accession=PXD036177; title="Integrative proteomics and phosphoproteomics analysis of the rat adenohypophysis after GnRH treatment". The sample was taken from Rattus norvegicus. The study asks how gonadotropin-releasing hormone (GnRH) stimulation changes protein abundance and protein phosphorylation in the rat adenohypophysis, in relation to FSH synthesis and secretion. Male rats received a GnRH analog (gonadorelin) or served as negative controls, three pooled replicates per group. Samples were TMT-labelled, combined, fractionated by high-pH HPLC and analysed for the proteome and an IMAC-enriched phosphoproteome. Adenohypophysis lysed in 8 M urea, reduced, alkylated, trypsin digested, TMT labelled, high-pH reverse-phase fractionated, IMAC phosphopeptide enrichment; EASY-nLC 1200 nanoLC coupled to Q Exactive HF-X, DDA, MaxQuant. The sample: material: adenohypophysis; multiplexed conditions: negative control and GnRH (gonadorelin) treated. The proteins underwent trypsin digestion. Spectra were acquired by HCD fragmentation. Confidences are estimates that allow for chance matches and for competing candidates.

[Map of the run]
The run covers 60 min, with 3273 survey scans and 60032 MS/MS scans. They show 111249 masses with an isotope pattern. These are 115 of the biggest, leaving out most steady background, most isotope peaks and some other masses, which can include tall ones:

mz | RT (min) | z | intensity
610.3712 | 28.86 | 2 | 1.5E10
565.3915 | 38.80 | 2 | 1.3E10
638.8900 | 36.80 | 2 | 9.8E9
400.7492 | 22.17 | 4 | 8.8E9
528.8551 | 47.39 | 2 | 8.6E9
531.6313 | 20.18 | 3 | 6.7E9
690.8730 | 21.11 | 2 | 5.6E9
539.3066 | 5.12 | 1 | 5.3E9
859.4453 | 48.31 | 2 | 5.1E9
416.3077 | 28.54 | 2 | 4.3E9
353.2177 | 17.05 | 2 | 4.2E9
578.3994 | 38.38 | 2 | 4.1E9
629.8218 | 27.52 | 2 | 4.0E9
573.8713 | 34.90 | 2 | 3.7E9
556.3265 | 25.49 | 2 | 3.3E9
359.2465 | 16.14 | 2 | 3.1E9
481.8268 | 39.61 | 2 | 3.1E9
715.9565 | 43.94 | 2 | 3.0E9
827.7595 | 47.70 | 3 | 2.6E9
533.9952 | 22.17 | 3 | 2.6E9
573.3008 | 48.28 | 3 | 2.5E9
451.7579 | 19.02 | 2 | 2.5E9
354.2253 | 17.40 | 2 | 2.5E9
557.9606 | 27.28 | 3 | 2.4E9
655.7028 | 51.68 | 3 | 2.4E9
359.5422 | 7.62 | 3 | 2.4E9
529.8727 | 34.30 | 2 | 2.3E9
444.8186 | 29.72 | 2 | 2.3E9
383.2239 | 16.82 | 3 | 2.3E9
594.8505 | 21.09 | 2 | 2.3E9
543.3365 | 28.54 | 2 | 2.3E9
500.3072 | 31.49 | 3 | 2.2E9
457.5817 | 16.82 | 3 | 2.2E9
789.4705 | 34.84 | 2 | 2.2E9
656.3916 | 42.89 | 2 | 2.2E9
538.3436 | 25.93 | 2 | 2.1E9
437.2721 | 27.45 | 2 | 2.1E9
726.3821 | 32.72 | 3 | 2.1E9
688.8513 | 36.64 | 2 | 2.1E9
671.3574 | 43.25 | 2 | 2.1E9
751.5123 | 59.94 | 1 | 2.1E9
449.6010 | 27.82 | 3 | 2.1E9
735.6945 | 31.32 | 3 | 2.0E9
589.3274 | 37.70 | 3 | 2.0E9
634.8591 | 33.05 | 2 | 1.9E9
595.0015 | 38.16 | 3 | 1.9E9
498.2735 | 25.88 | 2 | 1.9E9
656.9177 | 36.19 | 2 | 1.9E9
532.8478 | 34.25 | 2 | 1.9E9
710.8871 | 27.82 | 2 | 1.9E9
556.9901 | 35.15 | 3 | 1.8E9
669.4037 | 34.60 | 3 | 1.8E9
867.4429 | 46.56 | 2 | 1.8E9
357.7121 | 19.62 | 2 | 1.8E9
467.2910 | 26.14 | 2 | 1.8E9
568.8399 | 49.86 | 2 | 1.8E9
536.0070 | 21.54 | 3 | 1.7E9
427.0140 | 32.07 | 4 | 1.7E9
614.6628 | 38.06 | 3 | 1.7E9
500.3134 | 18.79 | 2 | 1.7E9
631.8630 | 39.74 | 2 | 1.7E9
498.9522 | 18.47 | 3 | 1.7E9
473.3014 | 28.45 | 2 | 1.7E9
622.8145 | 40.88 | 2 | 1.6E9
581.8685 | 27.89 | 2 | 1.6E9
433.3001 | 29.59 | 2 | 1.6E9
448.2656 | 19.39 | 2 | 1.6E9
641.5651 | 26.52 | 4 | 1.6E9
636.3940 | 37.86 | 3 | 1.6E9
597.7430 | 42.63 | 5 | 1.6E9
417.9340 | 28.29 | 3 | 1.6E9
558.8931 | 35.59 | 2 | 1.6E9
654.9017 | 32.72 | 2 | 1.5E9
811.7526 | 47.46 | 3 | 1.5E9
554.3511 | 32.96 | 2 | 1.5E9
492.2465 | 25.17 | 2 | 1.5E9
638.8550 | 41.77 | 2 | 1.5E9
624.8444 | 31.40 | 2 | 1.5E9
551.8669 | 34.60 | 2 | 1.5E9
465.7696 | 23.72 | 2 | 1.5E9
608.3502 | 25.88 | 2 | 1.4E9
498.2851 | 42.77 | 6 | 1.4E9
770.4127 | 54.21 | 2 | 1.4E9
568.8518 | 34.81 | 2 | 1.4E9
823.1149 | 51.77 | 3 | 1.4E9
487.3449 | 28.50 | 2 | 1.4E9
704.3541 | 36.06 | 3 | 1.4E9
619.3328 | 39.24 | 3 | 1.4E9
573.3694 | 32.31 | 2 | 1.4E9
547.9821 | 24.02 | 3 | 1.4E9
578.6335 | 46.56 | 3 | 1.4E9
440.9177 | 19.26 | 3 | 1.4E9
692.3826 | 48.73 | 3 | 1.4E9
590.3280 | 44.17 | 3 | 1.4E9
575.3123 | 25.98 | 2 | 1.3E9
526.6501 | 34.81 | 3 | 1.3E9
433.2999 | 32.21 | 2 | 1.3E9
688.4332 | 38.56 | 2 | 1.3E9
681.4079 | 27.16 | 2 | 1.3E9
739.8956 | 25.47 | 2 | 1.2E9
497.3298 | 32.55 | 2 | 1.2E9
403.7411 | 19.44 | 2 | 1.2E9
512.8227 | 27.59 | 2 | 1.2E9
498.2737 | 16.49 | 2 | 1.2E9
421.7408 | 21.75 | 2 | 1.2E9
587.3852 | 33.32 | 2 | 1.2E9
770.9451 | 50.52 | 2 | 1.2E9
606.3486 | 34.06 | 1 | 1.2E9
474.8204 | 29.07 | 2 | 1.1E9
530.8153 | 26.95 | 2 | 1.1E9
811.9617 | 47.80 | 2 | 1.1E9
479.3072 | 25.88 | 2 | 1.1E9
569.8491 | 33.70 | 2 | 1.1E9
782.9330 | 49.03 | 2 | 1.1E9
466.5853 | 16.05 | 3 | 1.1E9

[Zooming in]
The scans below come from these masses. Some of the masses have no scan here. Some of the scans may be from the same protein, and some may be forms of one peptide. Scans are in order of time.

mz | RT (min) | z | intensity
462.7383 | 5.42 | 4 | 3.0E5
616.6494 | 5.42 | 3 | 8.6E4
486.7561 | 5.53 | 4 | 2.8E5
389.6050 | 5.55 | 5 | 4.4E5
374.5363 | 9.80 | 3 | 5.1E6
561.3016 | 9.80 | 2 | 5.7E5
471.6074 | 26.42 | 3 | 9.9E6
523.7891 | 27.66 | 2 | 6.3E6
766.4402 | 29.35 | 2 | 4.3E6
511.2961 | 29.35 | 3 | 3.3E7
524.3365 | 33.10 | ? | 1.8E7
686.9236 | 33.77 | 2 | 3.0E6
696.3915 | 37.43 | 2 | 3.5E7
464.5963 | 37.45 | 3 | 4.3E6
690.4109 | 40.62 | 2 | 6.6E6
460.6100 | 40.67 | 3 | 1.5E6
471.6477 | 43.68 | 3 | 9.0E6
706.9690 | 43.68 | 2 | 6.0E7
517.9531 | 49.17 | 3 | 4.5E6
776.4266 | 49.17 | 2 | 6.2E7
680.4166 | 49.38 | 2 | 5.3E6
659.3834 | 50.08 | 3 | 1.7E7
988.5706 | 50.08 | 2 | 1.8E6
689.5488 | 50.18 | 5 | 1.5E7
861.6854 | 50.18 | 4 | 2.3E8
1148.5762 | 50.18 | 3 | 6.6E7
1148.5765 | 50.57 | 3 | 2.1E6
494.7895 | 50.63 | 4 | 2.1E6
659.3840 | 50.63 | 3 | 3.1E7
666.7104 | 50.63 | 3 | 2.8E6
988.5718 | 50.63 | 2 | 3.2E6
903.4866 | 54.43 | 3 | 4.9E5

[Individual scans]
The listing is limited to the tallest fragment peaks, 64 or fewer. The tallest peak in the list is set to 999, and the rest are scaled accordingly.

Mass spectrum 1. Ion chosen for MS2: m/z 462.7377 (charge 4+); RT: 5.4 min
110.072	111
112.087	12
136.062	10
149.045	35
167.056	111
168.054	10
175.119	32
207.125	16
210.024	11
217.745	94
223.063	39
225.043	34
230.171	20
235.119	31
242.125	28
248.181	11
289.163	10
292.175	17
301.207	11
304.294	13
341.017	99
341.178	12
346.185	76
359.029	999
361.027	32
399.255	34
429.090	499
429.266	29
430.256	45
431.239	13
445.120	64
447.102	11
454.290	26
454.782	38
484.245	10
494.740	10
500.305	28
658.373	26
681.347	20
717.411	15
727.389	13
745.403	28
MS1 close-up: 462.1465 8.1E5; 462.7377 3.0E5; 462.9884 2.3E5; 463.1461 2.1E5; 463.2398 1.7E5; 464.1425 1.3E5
Peak identities: 110.072 [immonium H] | 112.087 [immonium R-NH3] | 175.119 [y1] | 230.171 [tag ion] | 242.125 [y5 2+] | 289.163 [y3] | 301.207 [b1] | 341.178 [y7 2+] | 346.185 [y4] | 429.266 [b2] | 494.740 [y10-H2O 2+] | 500.305 [b3] | 658.373 [b5] | 681.347 [y7] | 717.411 [a6] | 727.389 [b6-H2O] | 745.403 [b6]
Call: (tmt)-AQATGSPHTSPTHGGGR
Probability: 99%
Next best: nothing close

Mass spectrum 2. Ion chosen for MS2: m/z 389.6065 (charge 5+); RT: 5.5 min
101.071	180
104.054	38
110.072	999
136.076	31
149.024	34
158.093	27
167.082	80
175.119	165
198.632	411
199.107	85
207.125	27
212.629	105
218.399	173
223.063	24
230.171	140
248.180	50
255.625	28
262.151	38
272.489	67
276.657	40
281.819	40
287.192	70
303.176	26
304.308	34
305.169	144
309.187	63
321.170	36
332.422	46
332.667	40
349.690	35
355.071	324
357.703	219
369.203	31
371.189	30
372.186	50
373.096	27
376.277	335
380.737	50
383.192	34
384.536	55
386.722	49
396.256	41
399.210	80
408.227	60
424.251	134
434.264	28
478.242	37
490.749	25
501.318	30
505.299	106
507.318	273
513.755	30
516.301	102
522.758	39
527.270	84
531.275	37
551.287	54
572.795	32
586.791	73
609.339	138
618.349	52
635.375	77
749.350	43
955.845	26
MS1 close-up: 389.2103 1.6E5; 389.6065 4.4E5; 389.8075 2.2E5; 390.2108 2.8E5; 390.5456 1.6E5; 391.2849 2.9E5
Peak identities: 101.071 [immonium Q] | 104.054 [immonium M] | 110.072 [immonium H] | 212.629 [b2 2+] | 230.171 [tag ion] | 276.657 [b4 2+] | 281.819 [b7 3+] | 287.192 [b1] | 305.169 [b5 2+] | 376.277 [y1] | 386.722 [y4 2+] | 396.256 [a2] | 424.251 [b2] | 507.318 [y2] | 513.755 [b9-H2O 2+] | 522.758 [b9 2+] | 551.287 [y7 2+] | 586.791 [b10 2+] | 618.349 [y3-NH3] | 635.375 [y3]
Call: (tmt)-GHAGGPHSNQHQMK(tmt)
Probability: 99%
Next best: nothing close

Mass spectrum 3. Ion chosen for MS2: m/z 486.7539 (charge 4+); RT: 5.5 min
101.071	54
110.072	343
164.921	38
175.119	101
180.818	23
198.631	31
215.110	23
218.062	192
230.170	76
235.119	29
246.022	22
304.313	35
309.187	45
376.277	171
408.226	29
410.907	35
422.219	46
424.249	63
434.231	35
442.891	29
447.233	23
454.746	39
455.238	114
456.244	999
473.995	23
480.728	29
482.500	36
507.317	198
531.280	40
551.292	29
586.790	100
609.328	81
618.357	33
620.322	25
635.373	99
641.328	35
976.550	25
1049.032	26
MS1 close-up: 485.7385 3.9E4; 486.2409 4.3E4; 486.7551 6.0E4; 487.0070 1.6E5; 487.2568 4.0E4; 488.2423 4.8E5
Same neutral mass as scan 2, in a different charge state and at about the same time. Shared peaks include that scan's b2, b10 2+, y1, y2, y3 and y7 2+.
Peak identities: 101.071 [immonium Q] | 110.072 [immonium H] | 230.170 [tag ion] | 376.277 [y1] | 422.219 [b7 2+] | 424.249 [b2] | 482.500 [precursor-NH3 4+] | 507.317 [y2] | 551.292 [y7 2+] | 586.790 [b10 2+] | 609.328 [b5] | 618.357 [y3-NH3] | 635.373 [y3]
Call: (tmt)-GHAGGPHSNQHQMK(tmt)
Probability: 90%
Next best: nothing close

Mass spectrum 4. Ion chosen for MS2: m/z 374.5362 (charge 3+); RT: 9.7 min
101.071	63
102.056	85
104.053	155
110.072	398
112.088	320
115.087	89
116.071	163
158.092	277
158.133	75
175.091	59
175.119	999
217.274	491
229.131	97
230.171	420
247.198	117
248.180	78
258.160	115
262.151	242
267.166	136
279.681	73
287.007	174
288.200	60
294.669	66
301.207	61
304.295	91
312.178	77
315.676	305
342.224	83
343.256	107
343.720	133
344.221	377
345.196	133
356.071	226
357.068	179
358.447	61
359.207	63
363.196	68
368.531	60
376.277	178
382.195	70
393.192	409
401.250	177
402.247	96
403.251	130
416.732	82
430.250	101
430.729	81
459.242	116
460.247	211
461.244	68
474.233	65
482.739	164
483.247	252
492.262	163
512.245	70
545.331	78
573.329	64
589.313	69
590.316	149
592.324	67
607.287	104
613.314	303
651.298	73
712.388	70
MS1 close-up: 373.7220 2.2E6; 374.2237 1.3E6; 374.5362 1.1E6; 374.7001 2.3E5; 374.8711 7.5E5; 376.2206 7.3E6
Peak identities: 102.056 [immonium E] | 104.053 [immonium M] | 112.088 [immonium R-NH3] | 158.092 [y1-NH3] | 175.119 [y1] | 230.171 [tag ion] | 258.160 [b2 2+] | 262.151 [y2] | 315.676 [b3 2+] | 359.207 [b1] | 368.531 [precursor-H2O 3+] | 382.195 [y6 2+] | 393.192 [y3] | 430.729 [b5 2+] | 492.262 [y4] | 607.287 [y5] | 613.314 [b3-NH3] | 712.388 [b4-NH3]
Call: (tmt)-ERDVMSR
Probability: 99%
Next best: nothing close

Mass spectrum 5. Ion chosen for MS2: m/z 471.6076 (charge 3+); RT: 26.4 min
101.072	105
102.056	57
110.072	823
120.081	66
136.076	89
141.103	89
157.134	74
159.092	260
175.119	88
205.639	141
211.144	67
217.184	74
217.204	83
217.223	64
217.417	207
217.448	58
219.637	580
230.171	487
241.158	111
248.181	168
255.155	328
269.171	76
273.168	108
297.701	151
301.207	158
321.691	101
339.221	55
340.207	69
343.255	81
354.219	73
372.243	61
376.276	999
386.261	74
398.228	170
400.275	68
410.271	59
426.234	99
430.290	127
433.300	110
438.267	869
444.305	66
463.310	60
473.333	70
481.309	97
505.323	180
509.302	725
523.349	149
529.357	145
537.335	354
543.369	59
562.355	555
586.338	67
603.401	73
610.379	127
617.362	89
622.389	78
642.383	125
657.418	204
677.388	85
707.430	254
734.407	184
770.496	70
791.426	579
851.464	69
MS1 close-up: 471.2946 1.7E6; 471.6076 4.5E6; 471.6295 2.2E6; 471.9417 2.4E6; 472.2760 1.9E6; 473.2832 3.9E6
Peak identities: 110.072 [immonium H] | 159.092 [immonium W] | 219.637 [b2 2+] | 230.171 [tag ion] | 255.155 [b3 2+] | 273.168 [y2-NH3 2+] | 301.207 [b1] | 340.207 [b5 2+] | 376.276 [y1] | 410.271 [a2] | 426.234 [b7 2+] | 438.267 [b2] | 481.309 [a3] | 509.302 [b3] | 562.355 [y2] | 622.389 [b4] | 677.388 [y3] | 734.407 [y4] | 791.426 [y5] | 851.464 [b7]
Call: (tmt)-AHALGGDWK(tmt)
Probability: 99%
Next best: nothing close

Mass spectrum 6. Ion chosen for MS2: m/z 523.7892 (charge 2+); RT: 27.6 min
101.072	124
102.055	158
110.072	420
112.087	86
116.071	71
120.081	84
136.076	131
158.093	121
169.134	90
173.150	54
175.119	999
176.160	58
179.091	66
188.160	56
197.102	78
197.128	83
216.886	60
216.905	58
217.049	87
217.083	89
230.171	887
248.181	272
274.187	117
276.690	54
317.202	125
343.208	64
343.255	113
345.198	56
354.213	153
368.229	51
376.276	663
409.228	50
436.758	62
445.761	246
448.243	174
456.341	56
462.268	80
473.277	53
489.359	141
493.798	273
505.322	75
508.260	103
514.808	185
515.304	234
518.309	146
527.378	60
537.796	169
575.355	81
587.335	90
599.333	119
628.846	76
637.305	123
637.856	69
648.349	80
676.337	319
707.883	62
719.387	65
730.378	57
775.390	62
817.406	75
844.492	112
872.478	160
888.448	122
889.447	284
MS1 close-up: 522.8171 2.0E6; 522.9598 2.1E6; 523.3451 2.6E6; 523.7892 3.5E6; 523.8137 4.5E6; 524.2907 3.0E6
Peak identities: 112.087 [immonium R-NH3] | 158.093 [y1-NH3] | 175.119 [y1] | 230.171 [tag ion] | 274.187 [y2] | 317.202 [b1] | 354.213 [y3-NH3] | 448.243 [b2] | 599.333 [y5] | 676.337 [b4] | 730.378 [y6]
Call: (tmt)-SMPMPVR
Probability: 98%
Next best: nothing close

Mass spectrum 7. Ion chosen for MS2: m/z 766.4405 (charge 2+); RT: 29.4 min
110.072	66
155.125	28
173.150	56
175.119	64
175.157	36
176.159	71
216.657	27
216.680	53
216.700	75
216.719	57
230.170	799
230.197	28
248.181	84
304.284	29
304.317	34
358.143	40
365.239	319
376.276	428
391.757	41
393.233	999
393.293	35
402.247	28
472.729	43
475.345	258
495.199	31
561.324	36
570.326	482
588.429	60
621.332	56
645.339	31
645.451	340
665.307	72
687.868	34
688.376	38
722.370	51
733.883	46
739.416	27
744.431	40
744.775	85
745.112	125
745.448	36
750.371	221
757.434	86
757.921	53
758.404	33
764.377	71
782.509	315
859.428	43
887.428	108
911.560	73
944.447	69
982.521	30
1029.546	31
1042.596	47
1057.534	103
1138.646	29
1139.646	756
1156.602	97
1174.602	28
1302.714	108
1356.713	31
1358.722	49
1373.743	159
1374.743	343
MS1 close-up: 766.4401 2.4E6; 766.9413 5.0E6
Peak identities: 110.072 [immonium H] | 230.170 [tag ion] | 358.143 [int PME] | 365.239 [a1] | 376.276 [y1] | 391.757 [y5 2+] | 393.233 [b1] | 472.729 [b6 2+] | 475.345 [y2] | 495.199 [int PMEH] | 561.324 [y8-H2O 2+] | 570.326 [y8 2+] | 588.429 [y3] | 621.332 [b3] | 645.451 [y4] | 665.307 [int PMEHGI] | 750.371 [b4] | 757.434 [precursor-H2O 2+] | 757.921 [precursor-NH3 2+] | 782.509 [y5] | 887.428 [b5] | 911.560 [y6] | 944.447 [b6] | 1029.546 [a7] | 1042.596 [y7] | 1057.534 [b7] | 1139.646 [y8] | 1156.602 [b8]
Call: (tmt)-YPMEHGIVK(tmt)
Probability: 99%
Next best: nothing close

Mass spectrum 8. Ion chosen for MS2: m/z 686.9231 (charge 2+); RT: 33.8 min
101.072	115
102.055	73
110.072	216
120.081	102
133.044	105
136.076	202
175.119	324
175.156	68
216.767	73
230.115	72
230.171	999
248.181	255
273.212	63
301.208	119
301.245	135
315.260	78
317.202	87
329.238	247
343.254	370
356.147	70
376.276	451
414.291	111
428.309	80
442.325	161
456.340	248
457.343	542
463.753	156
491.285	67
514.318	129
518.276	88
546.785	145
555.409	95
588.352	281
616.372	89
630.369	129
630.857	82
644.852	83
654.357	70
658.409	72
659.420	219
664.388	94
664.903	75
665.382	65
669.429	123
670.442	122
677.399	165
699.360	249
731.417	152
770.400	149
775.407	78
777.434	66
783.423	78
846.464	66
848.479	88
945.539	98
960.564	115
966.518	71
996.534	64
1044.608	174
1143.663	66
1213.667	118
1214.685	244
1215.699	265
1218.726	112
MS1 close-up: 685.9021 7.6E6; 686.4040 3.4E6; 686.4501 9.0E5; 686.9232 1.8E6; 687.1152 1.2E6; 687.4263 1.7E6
Peak identities: 101.072 [immonium Q] | 102.055 [immonium E] | 175.119 [y1] | 230.171 [tag ion] | 301.245 [a1] | 329.238 [b1] | 428.309 [b2] | 616.372 [y5] | 846.464 [y7] | 945.539 [y8] | 1044.608 [y9]
Call: (tmt)-VVVTETQVIR
Probability: 90%
Next best: nothing close

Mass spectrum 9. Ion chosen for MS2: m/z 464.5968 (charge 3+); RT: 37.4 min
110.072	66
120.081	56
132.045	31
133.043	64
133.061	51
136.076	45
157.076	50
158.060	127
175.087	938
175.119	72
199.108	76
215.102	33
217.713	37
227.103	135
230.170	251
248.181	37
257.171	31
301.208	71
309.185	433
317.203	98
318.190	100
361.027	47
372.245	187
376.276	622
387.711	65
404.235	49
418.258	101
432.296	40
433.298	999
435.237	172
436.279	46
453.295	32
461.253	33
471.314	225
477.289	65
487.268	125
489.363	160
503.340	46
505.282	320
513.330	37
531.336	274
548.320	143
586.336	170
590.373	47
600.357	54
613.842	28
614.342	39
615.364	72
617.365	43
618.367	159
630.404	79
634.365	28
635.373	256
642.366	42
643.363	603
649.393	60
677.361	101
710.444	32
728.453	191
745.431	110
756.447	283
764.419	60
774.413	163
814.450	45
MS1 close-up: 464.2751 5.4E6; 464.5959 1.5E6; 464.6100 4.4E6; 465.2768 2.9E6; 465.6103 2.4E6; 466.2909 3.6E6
Peak identities: 136.076 [immonium Y] | 175.119 [y1] | 230.170 [tag ion] | 317.203 [b1] | 387.711 [y6 2+] | 404.235 [b2] | 435.237 [y3] | 477.289 [a3] | 487.268 [b3-H2O] | 505.282 [b3] | 548.320 [y4] | 590.373 [a4] | 600.357 [b4-H2O] | 618.367 [b4] | 677.361 [y5] | 774.413 [y6]
Call: (tmt)-SSTLPELPYR
Probability: 99%
Next best: nothing close

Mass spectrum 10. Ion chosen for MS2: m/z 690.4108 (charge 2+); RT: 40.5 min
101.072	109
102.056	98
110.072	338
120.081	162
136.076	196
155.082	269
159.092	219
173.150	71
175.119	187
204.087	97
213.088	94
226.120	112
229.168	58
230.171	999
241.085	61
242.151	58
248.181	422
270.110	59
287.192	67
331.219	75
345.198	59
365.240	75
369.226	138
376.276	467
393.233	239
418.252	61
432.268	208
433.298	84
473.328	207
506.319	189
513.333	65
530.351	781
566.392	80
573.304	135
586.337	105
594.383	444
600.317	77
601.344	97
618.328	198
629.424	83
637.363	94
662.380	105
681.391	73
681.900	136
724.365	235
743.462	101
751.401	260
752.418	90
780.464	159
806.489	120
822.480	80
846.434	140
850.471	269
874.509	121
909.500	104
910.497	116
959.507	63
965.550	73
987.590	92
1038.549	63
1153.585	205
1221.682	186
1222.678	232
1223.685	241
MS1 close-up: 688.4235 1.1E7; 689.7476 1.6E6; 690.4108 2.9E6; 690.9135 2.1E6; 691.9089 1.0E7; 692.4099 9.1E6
Peak identities: 136.076 [immonium Y] | 230.171 [tag ion] | 365.240 [a1] | 376.276 [y1] | 393.233 [b1] | 433.298 [y2] | 506.319 [b2] | 530.351 [y3] | 629.424 [y4] | 637.363 [b3] | 681.900 [precursor-NH3 2+] | 743.462 [y5] | 751.401 [b4] | 822.480 [a5] | 850.471 [b5] | 874.509 [y6] | 987.590 [y7]
Call: (tmt)-YLMNVPGK(tmt)
Probability: 99%
Next best: nothing close

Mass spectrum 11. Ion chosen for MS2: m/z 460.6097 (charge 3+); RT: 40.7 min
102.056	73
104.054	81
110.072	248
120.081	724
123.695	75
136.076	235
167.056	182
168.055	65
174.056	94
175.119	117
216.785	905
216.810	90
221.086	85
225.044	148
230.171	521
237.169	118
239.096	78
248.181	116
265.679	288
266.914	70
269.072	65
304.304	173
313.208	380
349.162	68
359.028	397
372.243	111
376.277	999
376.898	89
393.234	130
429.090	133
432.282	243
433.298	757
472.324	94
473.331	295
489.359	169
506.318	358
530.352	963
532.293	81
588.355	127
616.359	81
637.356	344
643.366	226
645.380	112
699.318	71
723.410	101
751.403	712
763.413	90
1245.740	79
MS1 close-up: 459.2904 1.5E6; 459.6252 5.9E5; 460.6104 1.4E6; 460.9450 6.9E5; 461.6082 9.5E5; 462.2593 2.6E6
Same neutral mass as scan 10, at another charge and at about the same time. The peaks in common include scan 10's b1, b2, b3, b4, y1, y2 and y3.
Peak identities: 104.054 [immonium M] | 136.076 [immonium Y] | 230.171 [tag ion] | 265.679 [y3 2+] | 376.277 [y1] | 393.234 [b1] | 433.298 [y2] | 506.318 [b2] | 530.352 [y3] | 637.356 [b3] | 723.410 [a4] | 751.403 [b4]
Call: (tmt)-YLMNVPGK(tmt)
Probability: 99%
Next best: nothing close

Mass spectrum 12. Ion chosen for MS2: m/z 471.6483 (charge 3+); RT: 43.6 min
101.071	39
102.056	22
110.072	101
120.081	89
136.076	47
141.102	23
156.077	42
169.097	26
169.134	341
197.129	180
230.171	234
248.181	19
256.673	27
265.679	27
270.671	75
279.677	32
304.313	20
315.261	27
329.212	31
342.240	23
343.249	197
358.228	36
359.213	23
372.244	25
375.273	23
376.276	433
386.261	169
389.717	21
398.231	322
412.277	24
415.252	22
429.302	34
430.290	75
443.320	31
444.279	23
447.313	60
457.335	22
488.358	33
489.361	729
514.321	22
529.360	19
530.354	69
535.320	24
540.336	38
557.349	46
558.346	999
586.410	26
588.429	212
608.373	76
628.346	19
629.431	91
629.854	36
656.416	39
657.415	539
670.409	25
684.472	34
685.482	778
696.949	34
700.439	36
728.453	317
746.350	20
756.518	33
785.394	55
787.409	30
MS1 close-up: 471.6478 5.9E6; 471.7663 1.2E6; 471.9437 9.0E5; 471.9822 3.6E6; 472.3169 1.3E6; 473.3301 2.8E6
Peak identities: 101.071 [immonium Q] | 141.102 [int AP-CO] | 169.097 [int AP] | 169.134 [int PV-CO] | 197.129 [int PV] | 230.171 [tag ion] | 315.261 [a1] | 376.276 [y1] | 412.277 [b2-H2O] | 430.290 [b2] | 489.361 [y2] | 530.354 [a3] | 540.336 [b3-H2O] | 558.346 [b3] | 588.429 [y3] | 657.415 [b4] | 685.482 [y4] | 728.453 [b5] | 756.518 [y5]
Call: (tmt)-LSQVAPVLK(tmt)
Probability: 99%
Next best: nothing close

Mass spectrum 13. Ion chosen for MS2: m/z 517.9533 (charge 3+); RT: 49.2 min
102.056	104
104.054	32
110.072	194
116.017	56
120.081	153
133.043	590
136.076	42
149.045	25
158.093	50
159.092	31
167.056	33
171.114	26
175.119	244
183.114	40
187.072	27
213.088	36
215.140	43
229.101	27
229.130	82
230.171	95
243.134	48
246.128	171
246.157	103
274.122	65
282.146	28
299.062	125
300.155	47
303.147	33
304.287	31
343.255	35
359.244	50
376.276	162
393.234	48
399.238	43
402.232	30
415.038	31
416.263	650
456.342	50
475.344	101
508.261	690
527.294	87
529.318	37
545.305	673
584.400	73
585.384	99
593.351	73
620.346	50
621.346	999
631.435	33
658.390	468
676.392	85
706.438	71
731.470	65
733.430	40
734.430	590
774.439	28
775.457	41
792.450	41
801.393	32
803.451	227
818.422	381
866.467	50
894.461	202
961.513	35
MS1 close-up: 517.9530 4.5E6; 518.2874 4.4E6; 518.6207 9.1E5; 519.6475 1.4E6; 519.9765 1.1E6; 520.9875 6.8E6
Peak identities: 102.056 [immonium E] | 133.043 [immonium C(cam)] | 136.076 [immonium Y] | 158.093 [y1-NH3] | 171.114 [int GL] | 175.119 [y1] | 187.072 [int EG] | 215.140 [int LE-CO] | 229.130 [y2-NH3] | 230.171 [tag ion] | 243.134 [int LE] | 246.128 [int LC(cam)-CO] | 246.157 [y2] | 274.122 [int LC(cam)] | 282.146 [int LEG-H2O] | 300.155 [int LEG] | 359.244 [y3] | 393.234 [b1] | 399.238 [y4-NH3] | 416.263 [y4] | 508.261 [b2] | 527.294 [y5-H2O] | 545.305 [y5] | 593.351 [a3] | 621.346 [b3] | 658.390 [y6] | 706.438 [a4] | 734.430 [b4] | 801.393 [y7-NH3] | 818.422 [y7] | 866.467 [a5] | 894.461 [b5]
Call: (tmt)-YDLLC(cam)LEGLAR
Probability: 99%
Next best: nothing close

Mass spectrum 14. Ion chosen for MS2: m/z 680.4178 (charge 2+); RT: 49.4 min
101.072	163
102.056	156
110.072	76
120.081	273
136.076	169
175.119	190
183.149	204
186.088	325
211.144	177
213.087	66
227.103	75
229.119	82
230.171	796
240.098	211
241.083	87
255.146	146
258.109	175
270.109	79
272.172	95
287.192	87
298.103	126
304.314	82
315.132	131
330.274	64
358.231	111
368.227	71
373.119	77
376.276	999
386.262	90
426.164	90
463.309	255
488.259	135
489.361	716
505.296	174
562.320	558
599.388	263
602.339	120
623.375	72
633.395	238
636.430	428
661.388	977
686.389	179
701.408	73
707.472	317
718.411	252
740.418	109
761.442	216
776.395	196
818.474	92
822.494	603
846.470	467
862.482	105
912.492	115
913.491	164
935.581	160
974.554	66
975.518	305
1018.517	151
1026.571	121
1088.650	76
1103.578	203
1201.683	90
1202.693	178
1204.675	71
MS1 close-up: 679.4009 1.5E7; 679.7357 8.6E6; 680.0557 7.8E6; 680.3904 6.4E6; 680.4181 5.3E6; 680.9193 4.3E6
Peak identities: 120.081 [immonium F] | 175.119 [y1] | 230.171 [tag ion] | 255.146 [y2-NH3] | 272.172 [y2] | 287.192 [b1] | 368.227 [y3-NH3] | 386.262 [b2] | 599.388 [y5] | 761.442 [b5] | 862.482 [b6] | 974.554 [y8] | 1088.650 [b8]
Call: (tmt)-GVFLDTILPR
Probability: 90%
Next best: nothing close

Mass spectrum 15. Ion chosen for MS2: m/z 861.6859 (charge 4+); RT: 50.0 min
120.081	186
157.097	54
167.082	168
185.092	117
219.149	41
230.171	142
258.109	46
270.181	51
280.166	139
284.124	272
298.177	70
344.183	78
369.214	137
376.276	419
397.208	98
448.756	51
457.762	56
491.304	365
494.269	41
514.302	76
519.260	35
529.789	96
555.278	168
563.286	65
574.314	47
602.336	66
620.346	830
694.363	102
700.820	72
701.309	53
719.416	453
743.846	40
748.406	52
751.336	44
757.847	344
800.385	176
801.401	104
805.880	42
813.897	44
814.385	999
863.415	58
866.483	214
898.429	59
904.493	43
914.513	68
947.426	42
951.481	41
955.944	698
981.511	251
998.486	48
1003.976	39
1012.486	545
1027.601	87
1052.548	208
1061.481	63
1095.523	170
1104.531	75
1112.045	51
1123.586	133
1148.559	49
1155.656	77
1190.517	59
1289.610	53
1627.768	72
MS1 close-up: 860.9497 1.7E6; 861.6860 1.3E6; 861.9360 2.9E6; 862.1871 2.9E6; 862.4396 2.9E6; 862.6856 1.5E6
Peak identities: 120.081 [immonium F] | 157.097 [int PS-CO] | 167.082 [int PS-H2O] | 185.092 [int PS] | 230.171 [tag ion] | 258.109 [int AAD] | 280.166 [int LPS-H2O] | 284.124 [int PAD] | 298.177 [int LPS] | 369.214 [int PSIA] | 376.276 [y1] | 397.208 [int IPAD] | 491.304 [y2] | 555.278 [int PSIAAD] | 602.336 [y3-H2O] | 620.346 [y3] | 700.820 [b10 2+] | 719.416 [y4] | 757.847 [b11 2+] | 814.385 [b12 2+] | 866.483 [y5] | 898.429 [b14 2+] | 947.426 [b15-NH3 2+] | 955.944 [b15 2+] | 981.511 [y6] | 1003.976 [b16-NH3 2+] | 1012.486 [b16 2+] | 1052.548 [y7] | 1095.523 [b18-H2O 2+] | 1104.531 [b18 2+] | 1123.586 [y8] | 1289.610 [b22 2+] | 1627.768 [b12]
Call: (tmt)-SQC(cam)LAETEHDNIPADLPSIAADFVEDK(tmt)
Probability: 75%
Next best: nothing close

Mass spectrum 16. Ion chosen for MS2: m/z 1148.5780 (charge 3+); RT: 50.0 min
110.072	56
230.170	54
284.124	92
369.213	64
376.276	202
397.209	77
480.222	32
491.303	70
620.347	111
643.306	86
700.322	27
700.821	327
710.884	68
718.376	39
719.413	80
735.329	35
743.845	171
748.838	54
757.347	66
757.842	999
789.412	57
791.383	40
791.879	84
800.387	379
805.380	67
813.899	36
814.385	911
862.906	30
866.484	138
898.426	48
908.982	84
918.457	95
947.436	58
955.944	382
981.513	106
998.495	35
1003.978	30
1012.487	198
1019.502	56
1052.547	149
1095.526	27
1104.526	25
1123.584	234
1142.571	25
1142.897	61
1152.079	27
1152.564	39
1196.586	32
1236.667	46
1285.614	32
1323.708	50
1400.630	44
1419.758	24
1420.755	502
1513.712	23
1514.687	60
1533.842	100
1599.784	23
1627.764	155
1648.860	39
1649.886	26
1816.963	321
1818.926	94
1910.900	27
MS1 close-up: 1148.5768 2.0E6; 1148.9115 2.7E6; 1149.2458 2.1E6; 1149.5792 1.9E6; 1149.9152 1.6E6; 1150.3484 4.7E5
Peak identities: 110.072 [immonium H] | 230.170 [tag ion] | 284.124 [int PAD] | 369.213 [int PSIA] | 376.276 [y1] | 397.209 [int IPAD] | 480.222 [int HDNI] | 491.303 [y2] | 620.347 [y3] | 643.306 [b9 2+] | 700.821 [b10 2+] | 710.884 [y11 2+] | 718.376 [b4] | 719.413 [y4] | 748.838 [b11-H2O 2+] | 757.842 [b11 2+] | 789.412 [b5] | 805.380 [b12-H2O 2+] | 814.385 [b12 2+] | 862.906 [b13 2+] | 866.484 [y5] | 898.426 [b14 2+] | 908.982 [y15 2+] | 918.457 [b6] | 947.436 [b15-NH3 2+] | 955.944 [b15 2+] | 981.513 [y6] | 1003.978 [b16-NH3 2+] | 1012.487 [b16 2+] | 1019.502 [b7] | 1052.547 [y7] | 1095.526 [b18-H2O 2+] | 1104.526 [b18 2+] | 1123.584 [y8] | 1142.571 [precursor-H2O 3+] | 1142.897 [precursor-NH3 3+] | 1152.564 [b19-NH3 2+] | 1196.586 [b20 2+] | 1236.667 [y9] | 1285.614 [b9] | 1323.708 [y10] | 1400.630 [b10] | 1420.755 [y11] | 1514.687 [b11] | 1533.842 [y12] | 1627.764 [b12] | 1648.860 [y13] | 1816.963 [y15]
Call: (tmt)-SQC(cam)LAETEHDNIPADLPSIAADFVEDK(tmt)
Probability: 75%
Next best: nothing close

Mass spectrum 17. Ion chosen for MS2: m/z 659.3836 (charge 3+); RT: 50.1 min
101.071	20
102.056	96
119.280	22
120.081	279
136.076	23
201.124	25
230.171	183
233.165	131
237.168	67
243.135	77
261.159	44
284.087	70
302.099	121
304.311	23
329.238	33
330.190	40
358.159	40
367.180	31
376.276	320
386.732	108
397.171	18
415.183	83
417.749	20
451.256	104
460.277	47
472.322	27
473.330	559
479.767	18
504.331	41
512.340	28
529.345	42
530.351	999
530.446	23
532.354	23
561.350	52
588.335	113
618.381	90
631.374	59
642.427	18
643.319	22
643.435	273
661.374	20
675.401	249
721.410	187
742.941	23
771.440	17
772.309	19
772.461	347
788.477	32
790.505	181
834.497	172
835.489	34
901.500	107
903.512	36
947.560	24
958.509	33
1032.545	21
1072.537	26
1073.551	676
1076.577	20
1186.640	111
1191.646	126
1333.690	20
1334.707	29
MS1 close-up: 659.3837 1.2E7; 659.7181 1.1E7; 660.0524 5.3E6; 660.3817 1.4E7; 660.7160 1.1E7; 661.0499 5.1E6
Peak identities: 102.056 [immonium E] | 120.081 [immonium F] | 230.171 [tag ion] | 233.165 [int IF-CO] | 237.168 [y2 2+] | 243.135 [int LE] | 261.159 [int IF] | 284.087 [int EGD-H2O] | 302.099 [int EGD] | 329.238 [b1] | 376.276 [y1] | 415.183 [int LEGD] | 460.277 [b2] | 473.330 [y2] | 512.340 [y3-H2O] | 530.351 [y3] | 588.335 [b4] | 643.435 [y4] | 772.461 [b6] | 790.505 [y5] | 901.500 [b7] | 958.509 [b8] | 1073.551 [b9] | 1186.640 [b10] | 1333.690 [b11]
Call: (tmt)-VMAGALEGDIFIGPK(tmt)
Probability: 90%
Next best: (tmt)-VMAGALEGDLFIGPK(tmt) (10%)
These differ only by I and L, which have the same mass.

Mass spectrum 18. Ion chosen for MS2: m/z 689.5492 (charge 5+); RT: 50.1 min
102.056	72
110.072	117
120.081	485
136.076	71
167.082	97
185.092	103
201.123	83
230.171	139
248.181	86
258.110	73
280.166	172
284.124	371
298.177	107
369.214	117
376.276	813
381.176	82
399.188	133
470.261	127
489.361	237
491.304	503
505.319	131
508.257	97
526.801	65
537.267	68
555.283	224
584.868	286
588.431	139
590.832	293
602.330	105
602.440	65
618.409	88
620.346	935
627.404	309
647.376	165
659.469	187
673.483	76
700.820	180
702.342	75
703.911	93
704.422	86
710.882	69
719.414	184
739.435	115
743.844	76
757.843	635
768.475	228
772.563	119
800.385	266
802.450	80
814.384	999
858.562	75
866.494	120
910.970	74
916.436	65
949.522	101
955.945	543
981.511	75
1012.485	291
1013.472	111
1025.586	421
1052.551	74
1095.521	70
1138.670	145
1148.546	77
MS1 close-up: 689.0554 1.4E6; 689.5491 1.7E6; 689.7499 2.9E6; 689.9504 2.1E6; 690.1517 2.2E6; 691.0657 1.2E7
Peak identities: 102.056 [immonium E] | 110.072 [immonium H] | 120.081 [immonium F] | 167.082 [int PS-H2O] | 185.092 [int PS] | 201.123 [int SI] | 230.171 [tag ion] | 258.110 [int AAD] | 280.166 [int LPS-H2O] | 284.124 [int PAD] | 298.177 [int LPS] | 369.214 [int PSIA] | 376.276 [y1] | 491.304 [y2] | 602.330 [y3-H2O] | 620.346 [y3] | 700.820 [b10 2+] | 710.882 [y11 2+] | 719.414 [y4] | 757.843 [b11 2+] | 814.384 [b12 2+] | 955.945 [b15 2+] | 981.511 [y6] | 1012.485 [b16 2+] | 1052.551 [y7] | 1095.521 [b18-H2O 2+] | 1148.546 [b8]
Call: (tmt)-SQC(cam)LAETEHDNIPADLPSIAADFVEDK(tmt)
Probability: 75%
Next best: nothing close

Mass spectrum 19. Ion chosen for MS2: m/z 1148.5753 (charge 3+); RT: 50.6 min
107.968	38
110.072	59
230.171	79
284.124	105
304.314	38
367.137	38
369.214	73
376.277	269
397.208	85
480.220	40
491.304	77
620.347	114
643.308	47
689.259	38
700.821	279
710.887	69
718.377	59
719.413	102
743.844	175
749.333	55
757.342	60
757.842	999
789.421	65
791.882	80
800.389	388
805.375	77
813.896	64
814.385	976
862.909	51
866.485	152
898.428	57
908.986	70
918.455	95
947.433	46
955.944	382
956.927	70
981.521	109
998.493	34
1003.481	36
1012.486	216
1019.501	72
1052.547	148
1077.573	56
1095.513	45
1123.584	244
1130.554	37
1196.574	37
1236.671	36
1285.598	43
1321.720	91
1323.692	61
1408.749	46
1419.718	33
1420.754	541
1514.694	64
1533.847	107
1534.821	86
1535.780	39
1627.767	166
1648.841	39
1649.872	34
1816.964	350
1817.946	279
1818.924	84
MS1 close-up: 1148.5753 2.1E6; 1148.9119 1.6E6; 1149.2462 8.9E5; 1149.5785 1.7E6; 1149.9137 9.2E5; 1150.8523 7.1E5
Peak identities: 110.072 [immonium H] | 230.171 [tag ion] | 284.124 [int PAD] | 367.137 [int HDN] | 369.214 [int PSIA] | 376.277 [y1] | 397.208 [int IPAD] | 480.220 [int HDNI] | 491.304 [y2] | 620.347 [y3] | 643.308 [b9 2+] | 700.821 [b10 2+] | 710.887 [y11 2+] | 718.377 [b4] | 719.413 [y4] | 749.333 [b11-NH3 2+] | 757.842 [b11 2+] | 789.421 [b5] | 805.375 [b12-H2O 2+] | 814.385 [b12 2+] | 862.909 [b13 2+] | 866.485 [y5] | 898.428 [b14 2+] | 908.986 [y15 2+] | 918.455 [b6] | 947.433 [b15-NH3 2+] | 955.944 [b15 2+] | 981.521 [y6] | 1003.481 [b16-H2O 2+] | 1012.486 [b16 2+] | 1019.501 [b7] | 1052.547 [y7] | 1095.513 [b18-H2O 2+] | 1123.584 [y8] | 1236.671 [y9] | 1285.598 [b9] | 1323.692 [y10] | 1420.754 [y11] | 1514.694 [b11] | 1533.847 [y12] | 1627.767 [b12] | 1816.964 [y15]
Call: (tmt)-SQC(cam)LAETEHDNIPADLPSIAADFVEDK(tmt)
Probability: 75%
Next best: nothing close

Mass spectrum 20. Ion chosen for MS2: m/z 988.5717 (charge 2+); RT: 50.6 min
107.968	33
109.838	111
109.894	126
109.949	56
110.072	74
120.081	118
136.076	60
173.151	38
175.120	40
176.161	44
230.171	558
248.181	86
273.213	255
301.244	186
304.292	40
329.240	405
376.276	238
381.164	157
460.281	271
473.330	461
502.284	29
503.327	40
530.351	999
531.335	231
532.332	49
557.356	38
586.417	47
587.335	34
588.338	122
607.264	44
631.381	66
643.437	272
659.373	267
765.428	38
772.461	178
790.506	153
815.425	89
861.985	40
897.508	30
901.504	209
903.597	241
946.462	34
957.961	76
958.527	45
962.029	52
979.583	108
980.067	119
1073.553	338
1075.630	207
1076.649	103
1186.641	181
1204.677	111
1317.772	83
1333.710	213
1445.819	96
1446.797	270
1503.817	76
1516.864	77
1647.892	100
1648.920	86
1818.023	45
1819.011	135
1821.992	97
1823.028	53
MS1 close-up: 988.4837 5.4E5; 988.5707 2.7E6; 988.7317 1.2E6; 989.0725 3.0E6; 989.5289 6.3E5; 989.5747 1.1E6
Same neutral mass as scan 17, in a different charge state. Shared peaks include that scan's b9, b10, b11, y1, y2, y3, y4 and y5.
Peak identities: 120.081 [immonium F] | 230.171 [tag ion] | 301.244 [a1] | 329.240 [b1] | 376.276 [y1] | 460.281 [b2] | 473.330 [y2] | 503.327 [a3] | 530.351 [y3] | 588.338 [b4] | 631.381 [a5] | 643.437 [y4] | 659.373 [b5] | 772.461 [b6] | 790.506 [y5] | 901.504 [b7] | 903.597 [y6] | 958.527 [b8] | 980.067 [precursor-NH3 2+] | 1073.553 [b9] | 1075.630 [y8] | 1186.641 [b10] | 1204.677 [y9] | 1317.772 [y10] | 1333.710 [b11] | 1445.819 [y12] | 1446.797 [b12] | 1503.817 [b13] | 1516.864 [y13] | 1647.892 [y14]
Call: (tmt)-VMAGALEGDIFIGPK(tmt)
Probability: 90%
Next best: (tmt)-VMAGALEGDLFIGPK(tmt) (10%)
These differ only by I and L, which have the same mass.

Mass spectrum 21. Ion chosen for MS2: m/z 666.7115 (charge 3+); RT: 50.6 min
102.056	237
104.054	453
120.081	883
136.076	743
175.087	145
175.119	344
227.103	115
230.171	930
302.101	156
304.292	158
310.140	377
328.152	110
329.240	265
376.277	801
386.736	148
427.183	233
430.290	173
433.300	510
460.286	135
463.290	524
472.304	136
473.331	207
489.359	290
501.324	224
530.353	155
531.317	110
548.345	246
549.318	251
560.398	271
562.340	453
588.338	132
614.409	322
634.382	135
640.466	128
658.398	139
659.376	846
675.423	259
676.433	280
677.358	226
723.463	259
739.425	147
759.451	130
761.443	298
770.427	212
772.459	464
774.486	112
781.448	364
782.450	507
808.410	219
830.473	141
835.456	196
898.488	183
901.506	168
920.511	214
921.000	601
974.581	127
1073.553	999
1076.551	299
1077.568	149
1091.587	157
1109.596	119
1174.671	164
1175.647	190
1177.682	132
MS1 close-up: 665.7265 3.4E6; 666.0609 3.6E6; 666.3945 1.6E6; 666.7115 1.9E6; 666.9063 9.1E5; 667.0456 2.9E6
Peak identities: nothing assigned
Call: no reliable match

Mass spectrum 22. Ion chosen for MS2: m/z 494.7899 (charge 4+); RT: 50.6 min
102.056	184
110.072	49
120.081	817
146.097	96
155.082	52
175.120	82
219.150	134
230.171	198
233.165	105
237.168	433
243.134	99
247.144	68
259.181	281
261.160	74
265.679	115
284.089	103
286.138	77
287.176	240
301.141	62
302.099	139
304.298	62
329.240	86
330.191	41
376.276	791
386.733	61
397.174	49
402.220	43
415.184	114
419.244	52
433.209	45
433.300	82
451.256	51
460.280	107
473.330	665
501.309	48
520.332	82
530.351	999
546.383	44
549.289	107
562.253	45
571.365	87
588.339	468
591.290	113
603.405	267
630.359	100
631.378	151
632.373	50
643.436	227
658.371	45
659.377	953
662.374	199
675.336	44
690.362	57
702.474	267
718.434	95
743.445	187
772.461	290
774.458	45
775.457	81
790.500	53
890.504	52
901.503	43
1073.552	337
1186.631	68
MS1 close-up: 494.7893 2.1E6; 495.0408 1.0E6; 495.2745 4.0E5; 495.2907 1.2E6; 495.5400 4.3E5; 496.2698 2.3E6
The same neutral mass as scan 17, at another charge. Shared peaks include scan 17's b9, b10, y1, y2, y2 2+, y3, y4 and y5.
Peak identities: 102.056 [immonium E] | 120.081 [immonium F] | 155.082 [int GP] | 230.171 [tag ion] | 233.165 [int IF-CO] | 237.168 [y2 2+] | 243.134 [int LE] | 261.160 [int IF] | 265.679 [y3 2+] | 284.089 [int EGD-H2O] | 286.138 [int GDI] | 302.099 [int EGD] | 329.240 [b1] | 376.276 [y1] | 415.184 [int LEGD] | 433.209 [int GDIF] | 460.280 [b2] | 473.330 [y2] | 530.351 [y3] | 588.339 [b4] | 631.378 [a5] | 643.436 [y4] | 659.377 [b5] | 772.461 [b6] | 790.500 [y5] | 901.503 [b7] | 1073.552 [b9] | 1186.631 [b10]
Call: (tmt)-VMAGALEGDIFIGPK(tmt)
Probability: 90%
Next best: (tmt)-VMAGALEGDLFIGPK(tmt) (10%)
These differ only by I and L, which have the same mass.

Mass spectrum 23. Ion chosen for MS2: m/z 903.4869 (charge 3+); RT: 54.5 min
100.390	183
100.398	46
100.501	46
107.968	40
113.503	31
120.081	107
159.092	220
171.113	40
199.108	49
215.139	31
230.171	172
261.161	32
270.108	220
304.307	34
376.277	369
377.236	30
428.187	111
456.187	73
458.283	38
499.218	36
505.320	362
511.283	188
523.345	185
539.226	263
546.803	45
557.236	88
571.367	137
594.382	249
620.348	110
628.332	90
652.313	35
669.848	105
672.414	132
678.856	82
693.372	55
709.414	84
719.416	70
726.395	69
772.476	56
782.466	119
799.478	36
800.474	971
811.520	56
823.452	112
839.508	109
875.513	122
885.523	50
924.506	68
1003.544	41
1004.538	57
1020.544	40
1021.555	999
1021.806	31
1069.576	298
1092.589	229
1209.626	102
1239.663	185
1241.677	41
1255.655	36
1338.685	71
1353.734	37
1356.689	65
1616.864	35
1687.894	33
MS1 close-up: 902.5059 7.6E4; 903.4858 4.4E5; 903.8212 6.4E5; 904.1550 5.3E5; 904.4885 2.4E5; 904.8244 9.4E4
Peak identities: 120.081 [immonium F] | 159.092 [immonium W] | 171.113 [int PT-CO] | 199.108 [int PT] | 215.139 [int LT] | 230.171 [tag ion] | 261.161 [int LF] | 270.108 [int PGD] | 376.277 [y1] | 456.187 [int PGDW] | 458.283 [b2] | 499.218 [int PTNDA] | 511.283 [y7 2+] | 523.345 [y2] | 546.803 [y8 2+] | 557.236 [int PGDWT] | 571.367 [b3] | 594.382 [y3] | 672.414 [b4] | 709.414 [y4] | 772.476 [a5] | 782.466 [b5-H2O] | 800.474 [b5] | 823.452 [y5] | 924.506 [y6] | 1003.544 [y7-H2O] | 1004.538 [y7-NH3] | 1021.555 [y7] | 1069.576 [b8] | 1092.589 [y8] | 1239.663 [y9] | 1255.655 [b9] | 1338.685 [b10-H2O] | 1616.864 [b12] | 1687.894 [b13]
Call: (tmt)-DLLTQPGDWTLFAPTNDAFK(tmt)
Probability: 99%
Next best: nothing close

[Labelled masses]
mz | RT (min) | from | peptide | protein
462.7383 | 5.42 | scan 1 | (tmt)-AQATGSPHTSPTHGGGR | Dtnb
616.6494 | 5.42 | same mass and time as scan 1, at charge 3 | (tmt)-AQATGSPHTSPTHGGGR | Dtnb
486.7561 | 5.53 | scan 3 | (tmt)-GHAGGPHSNQHQMK(tmt) | Dtnb
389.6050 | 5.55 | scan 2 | (tmt)-GHAGGPHSNQHQMK(tmt) | Dtnb
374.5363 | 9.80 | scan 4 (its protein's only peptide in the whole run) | (tmt)-ERDVMSR | Pdpk1 (rests on one peptide)
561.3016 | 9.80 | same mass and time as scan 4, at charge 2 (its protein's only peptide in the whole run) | (tmt)-ERDVMSR | Pdpk1 (rests on one peptide)
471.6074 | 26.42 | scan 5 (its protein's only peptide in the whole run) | (tmt)-AHALGGDWK(tmt) | Nol9 (rests on one peptide)
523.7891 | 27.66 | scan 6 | (tmt)-SMPMPVR | Dtnb
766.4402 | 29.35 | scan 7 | (tmt)-YPMEHGIVK(tmt) | Actr1a
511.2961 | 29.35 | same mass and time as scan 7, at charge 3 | (tmt)-YPMEHGIVK(tmt) | Actr1a
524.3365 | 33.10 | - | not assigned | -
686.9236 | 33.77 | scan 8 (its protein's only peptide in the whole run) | (tmt)-VVVTETQVIR | Tubgcp5 (rests on one peptide)
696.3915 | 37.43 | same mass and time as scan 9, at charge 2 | (tmt)-SSTLPELPYR | Farsb
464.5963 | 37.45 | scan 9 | (tmt)-SSTLPELPYR | Farsb
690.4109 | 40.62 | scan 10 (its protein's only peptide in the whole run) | (tmt)-YLMNVPGK(tmt) | Fam234a (rests on one peptide)
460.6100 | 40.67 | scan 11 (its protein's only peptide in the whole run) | (tmt)-YLMNVPGK(tmt) | Fam234a (rests on one peptide)
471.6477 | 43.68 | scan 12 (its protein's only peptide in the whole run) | (tmt)-LSQVAPVLK(tmt) | Csad (rests on one peptide)
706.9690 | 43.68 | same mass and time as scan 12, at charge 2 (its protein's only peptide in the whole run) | (tmt)-LSQVAPVLK(tmt) | Csad (rests on one peptide)
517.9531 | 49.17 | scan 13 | (tmt)-YDLLC(cam)LEGLAR | Farsb
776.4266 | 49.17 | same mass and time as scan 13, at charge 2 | (tmt)-YDLLC(cam)LEGLAR | Farsb
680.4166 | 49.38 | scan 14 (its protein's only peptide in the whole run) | (tmt)-GVFLDTILPR | Tll2 (rests on one peptide)
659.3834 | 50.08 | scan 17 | (tmt)-VMAGALEGDIFIGPK(tmt) | Actr1a
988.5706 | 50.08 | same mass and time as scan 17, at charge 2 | (tmt)-VMAGALEGDIFIGPK(tmt) | Actr1a
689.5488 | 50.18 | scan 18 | (tmt)-SQC(cam)LAETEHDNIPADLPSIAADFVEDK(tmt) (uncertain) | -
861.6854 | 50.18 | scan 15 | (tmt)-SQC(cam)LAETEHDNIPADLPSIAADFVEDK(tmt) (uncertain) | -
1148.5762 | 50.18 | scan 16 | (tmt)-SQC(cam)LAETEHDNIPADLPSIAADFVEDK(tmt) (uncertain) | -
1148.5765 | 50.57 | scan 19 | (tmt)-SQC(cam)LAETEHDNIPADLPSIAADFVEDK(tmt) (uncertain) | -
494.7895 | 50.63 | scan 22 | (tmt)-VMAGALEGDIFIGPK(tmt) | Actr1a
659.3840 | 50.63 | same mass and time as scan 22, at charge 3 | (tmt)-VMAGALEGDIFIGPK(tmt) | Actr1a
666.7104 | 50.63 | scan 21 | not assigned | -
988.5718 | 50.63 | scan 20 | (tmt)-VMAGALEGDIFIGPK(tmt) | Actr1a
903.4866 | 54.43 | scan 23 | (tmt)-DLLTQPGDWTLFAPTNDAFK(tmt) | Postn

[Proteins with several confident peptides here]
- Scans 1, 2, 3 and 6: 3 peptides of Dystrobrevin beta (Dtnb, P84060). These scans cover residues 274-287 and 519-542 of its 654 residues.
- Scans 7, 17, 20 and 22: 2 peptides of Alpha-centractin (Actr1a, P85515). These scans cover residues 47-61 and 73-81 of its 376 residues.
- Scans 9 and 13: 2 peptides of Phenylalanine--tRNA ligase beta subunit (Farsb, Q68FT7). These scans cover residues 72-82 and 296-305 of its 589 residues.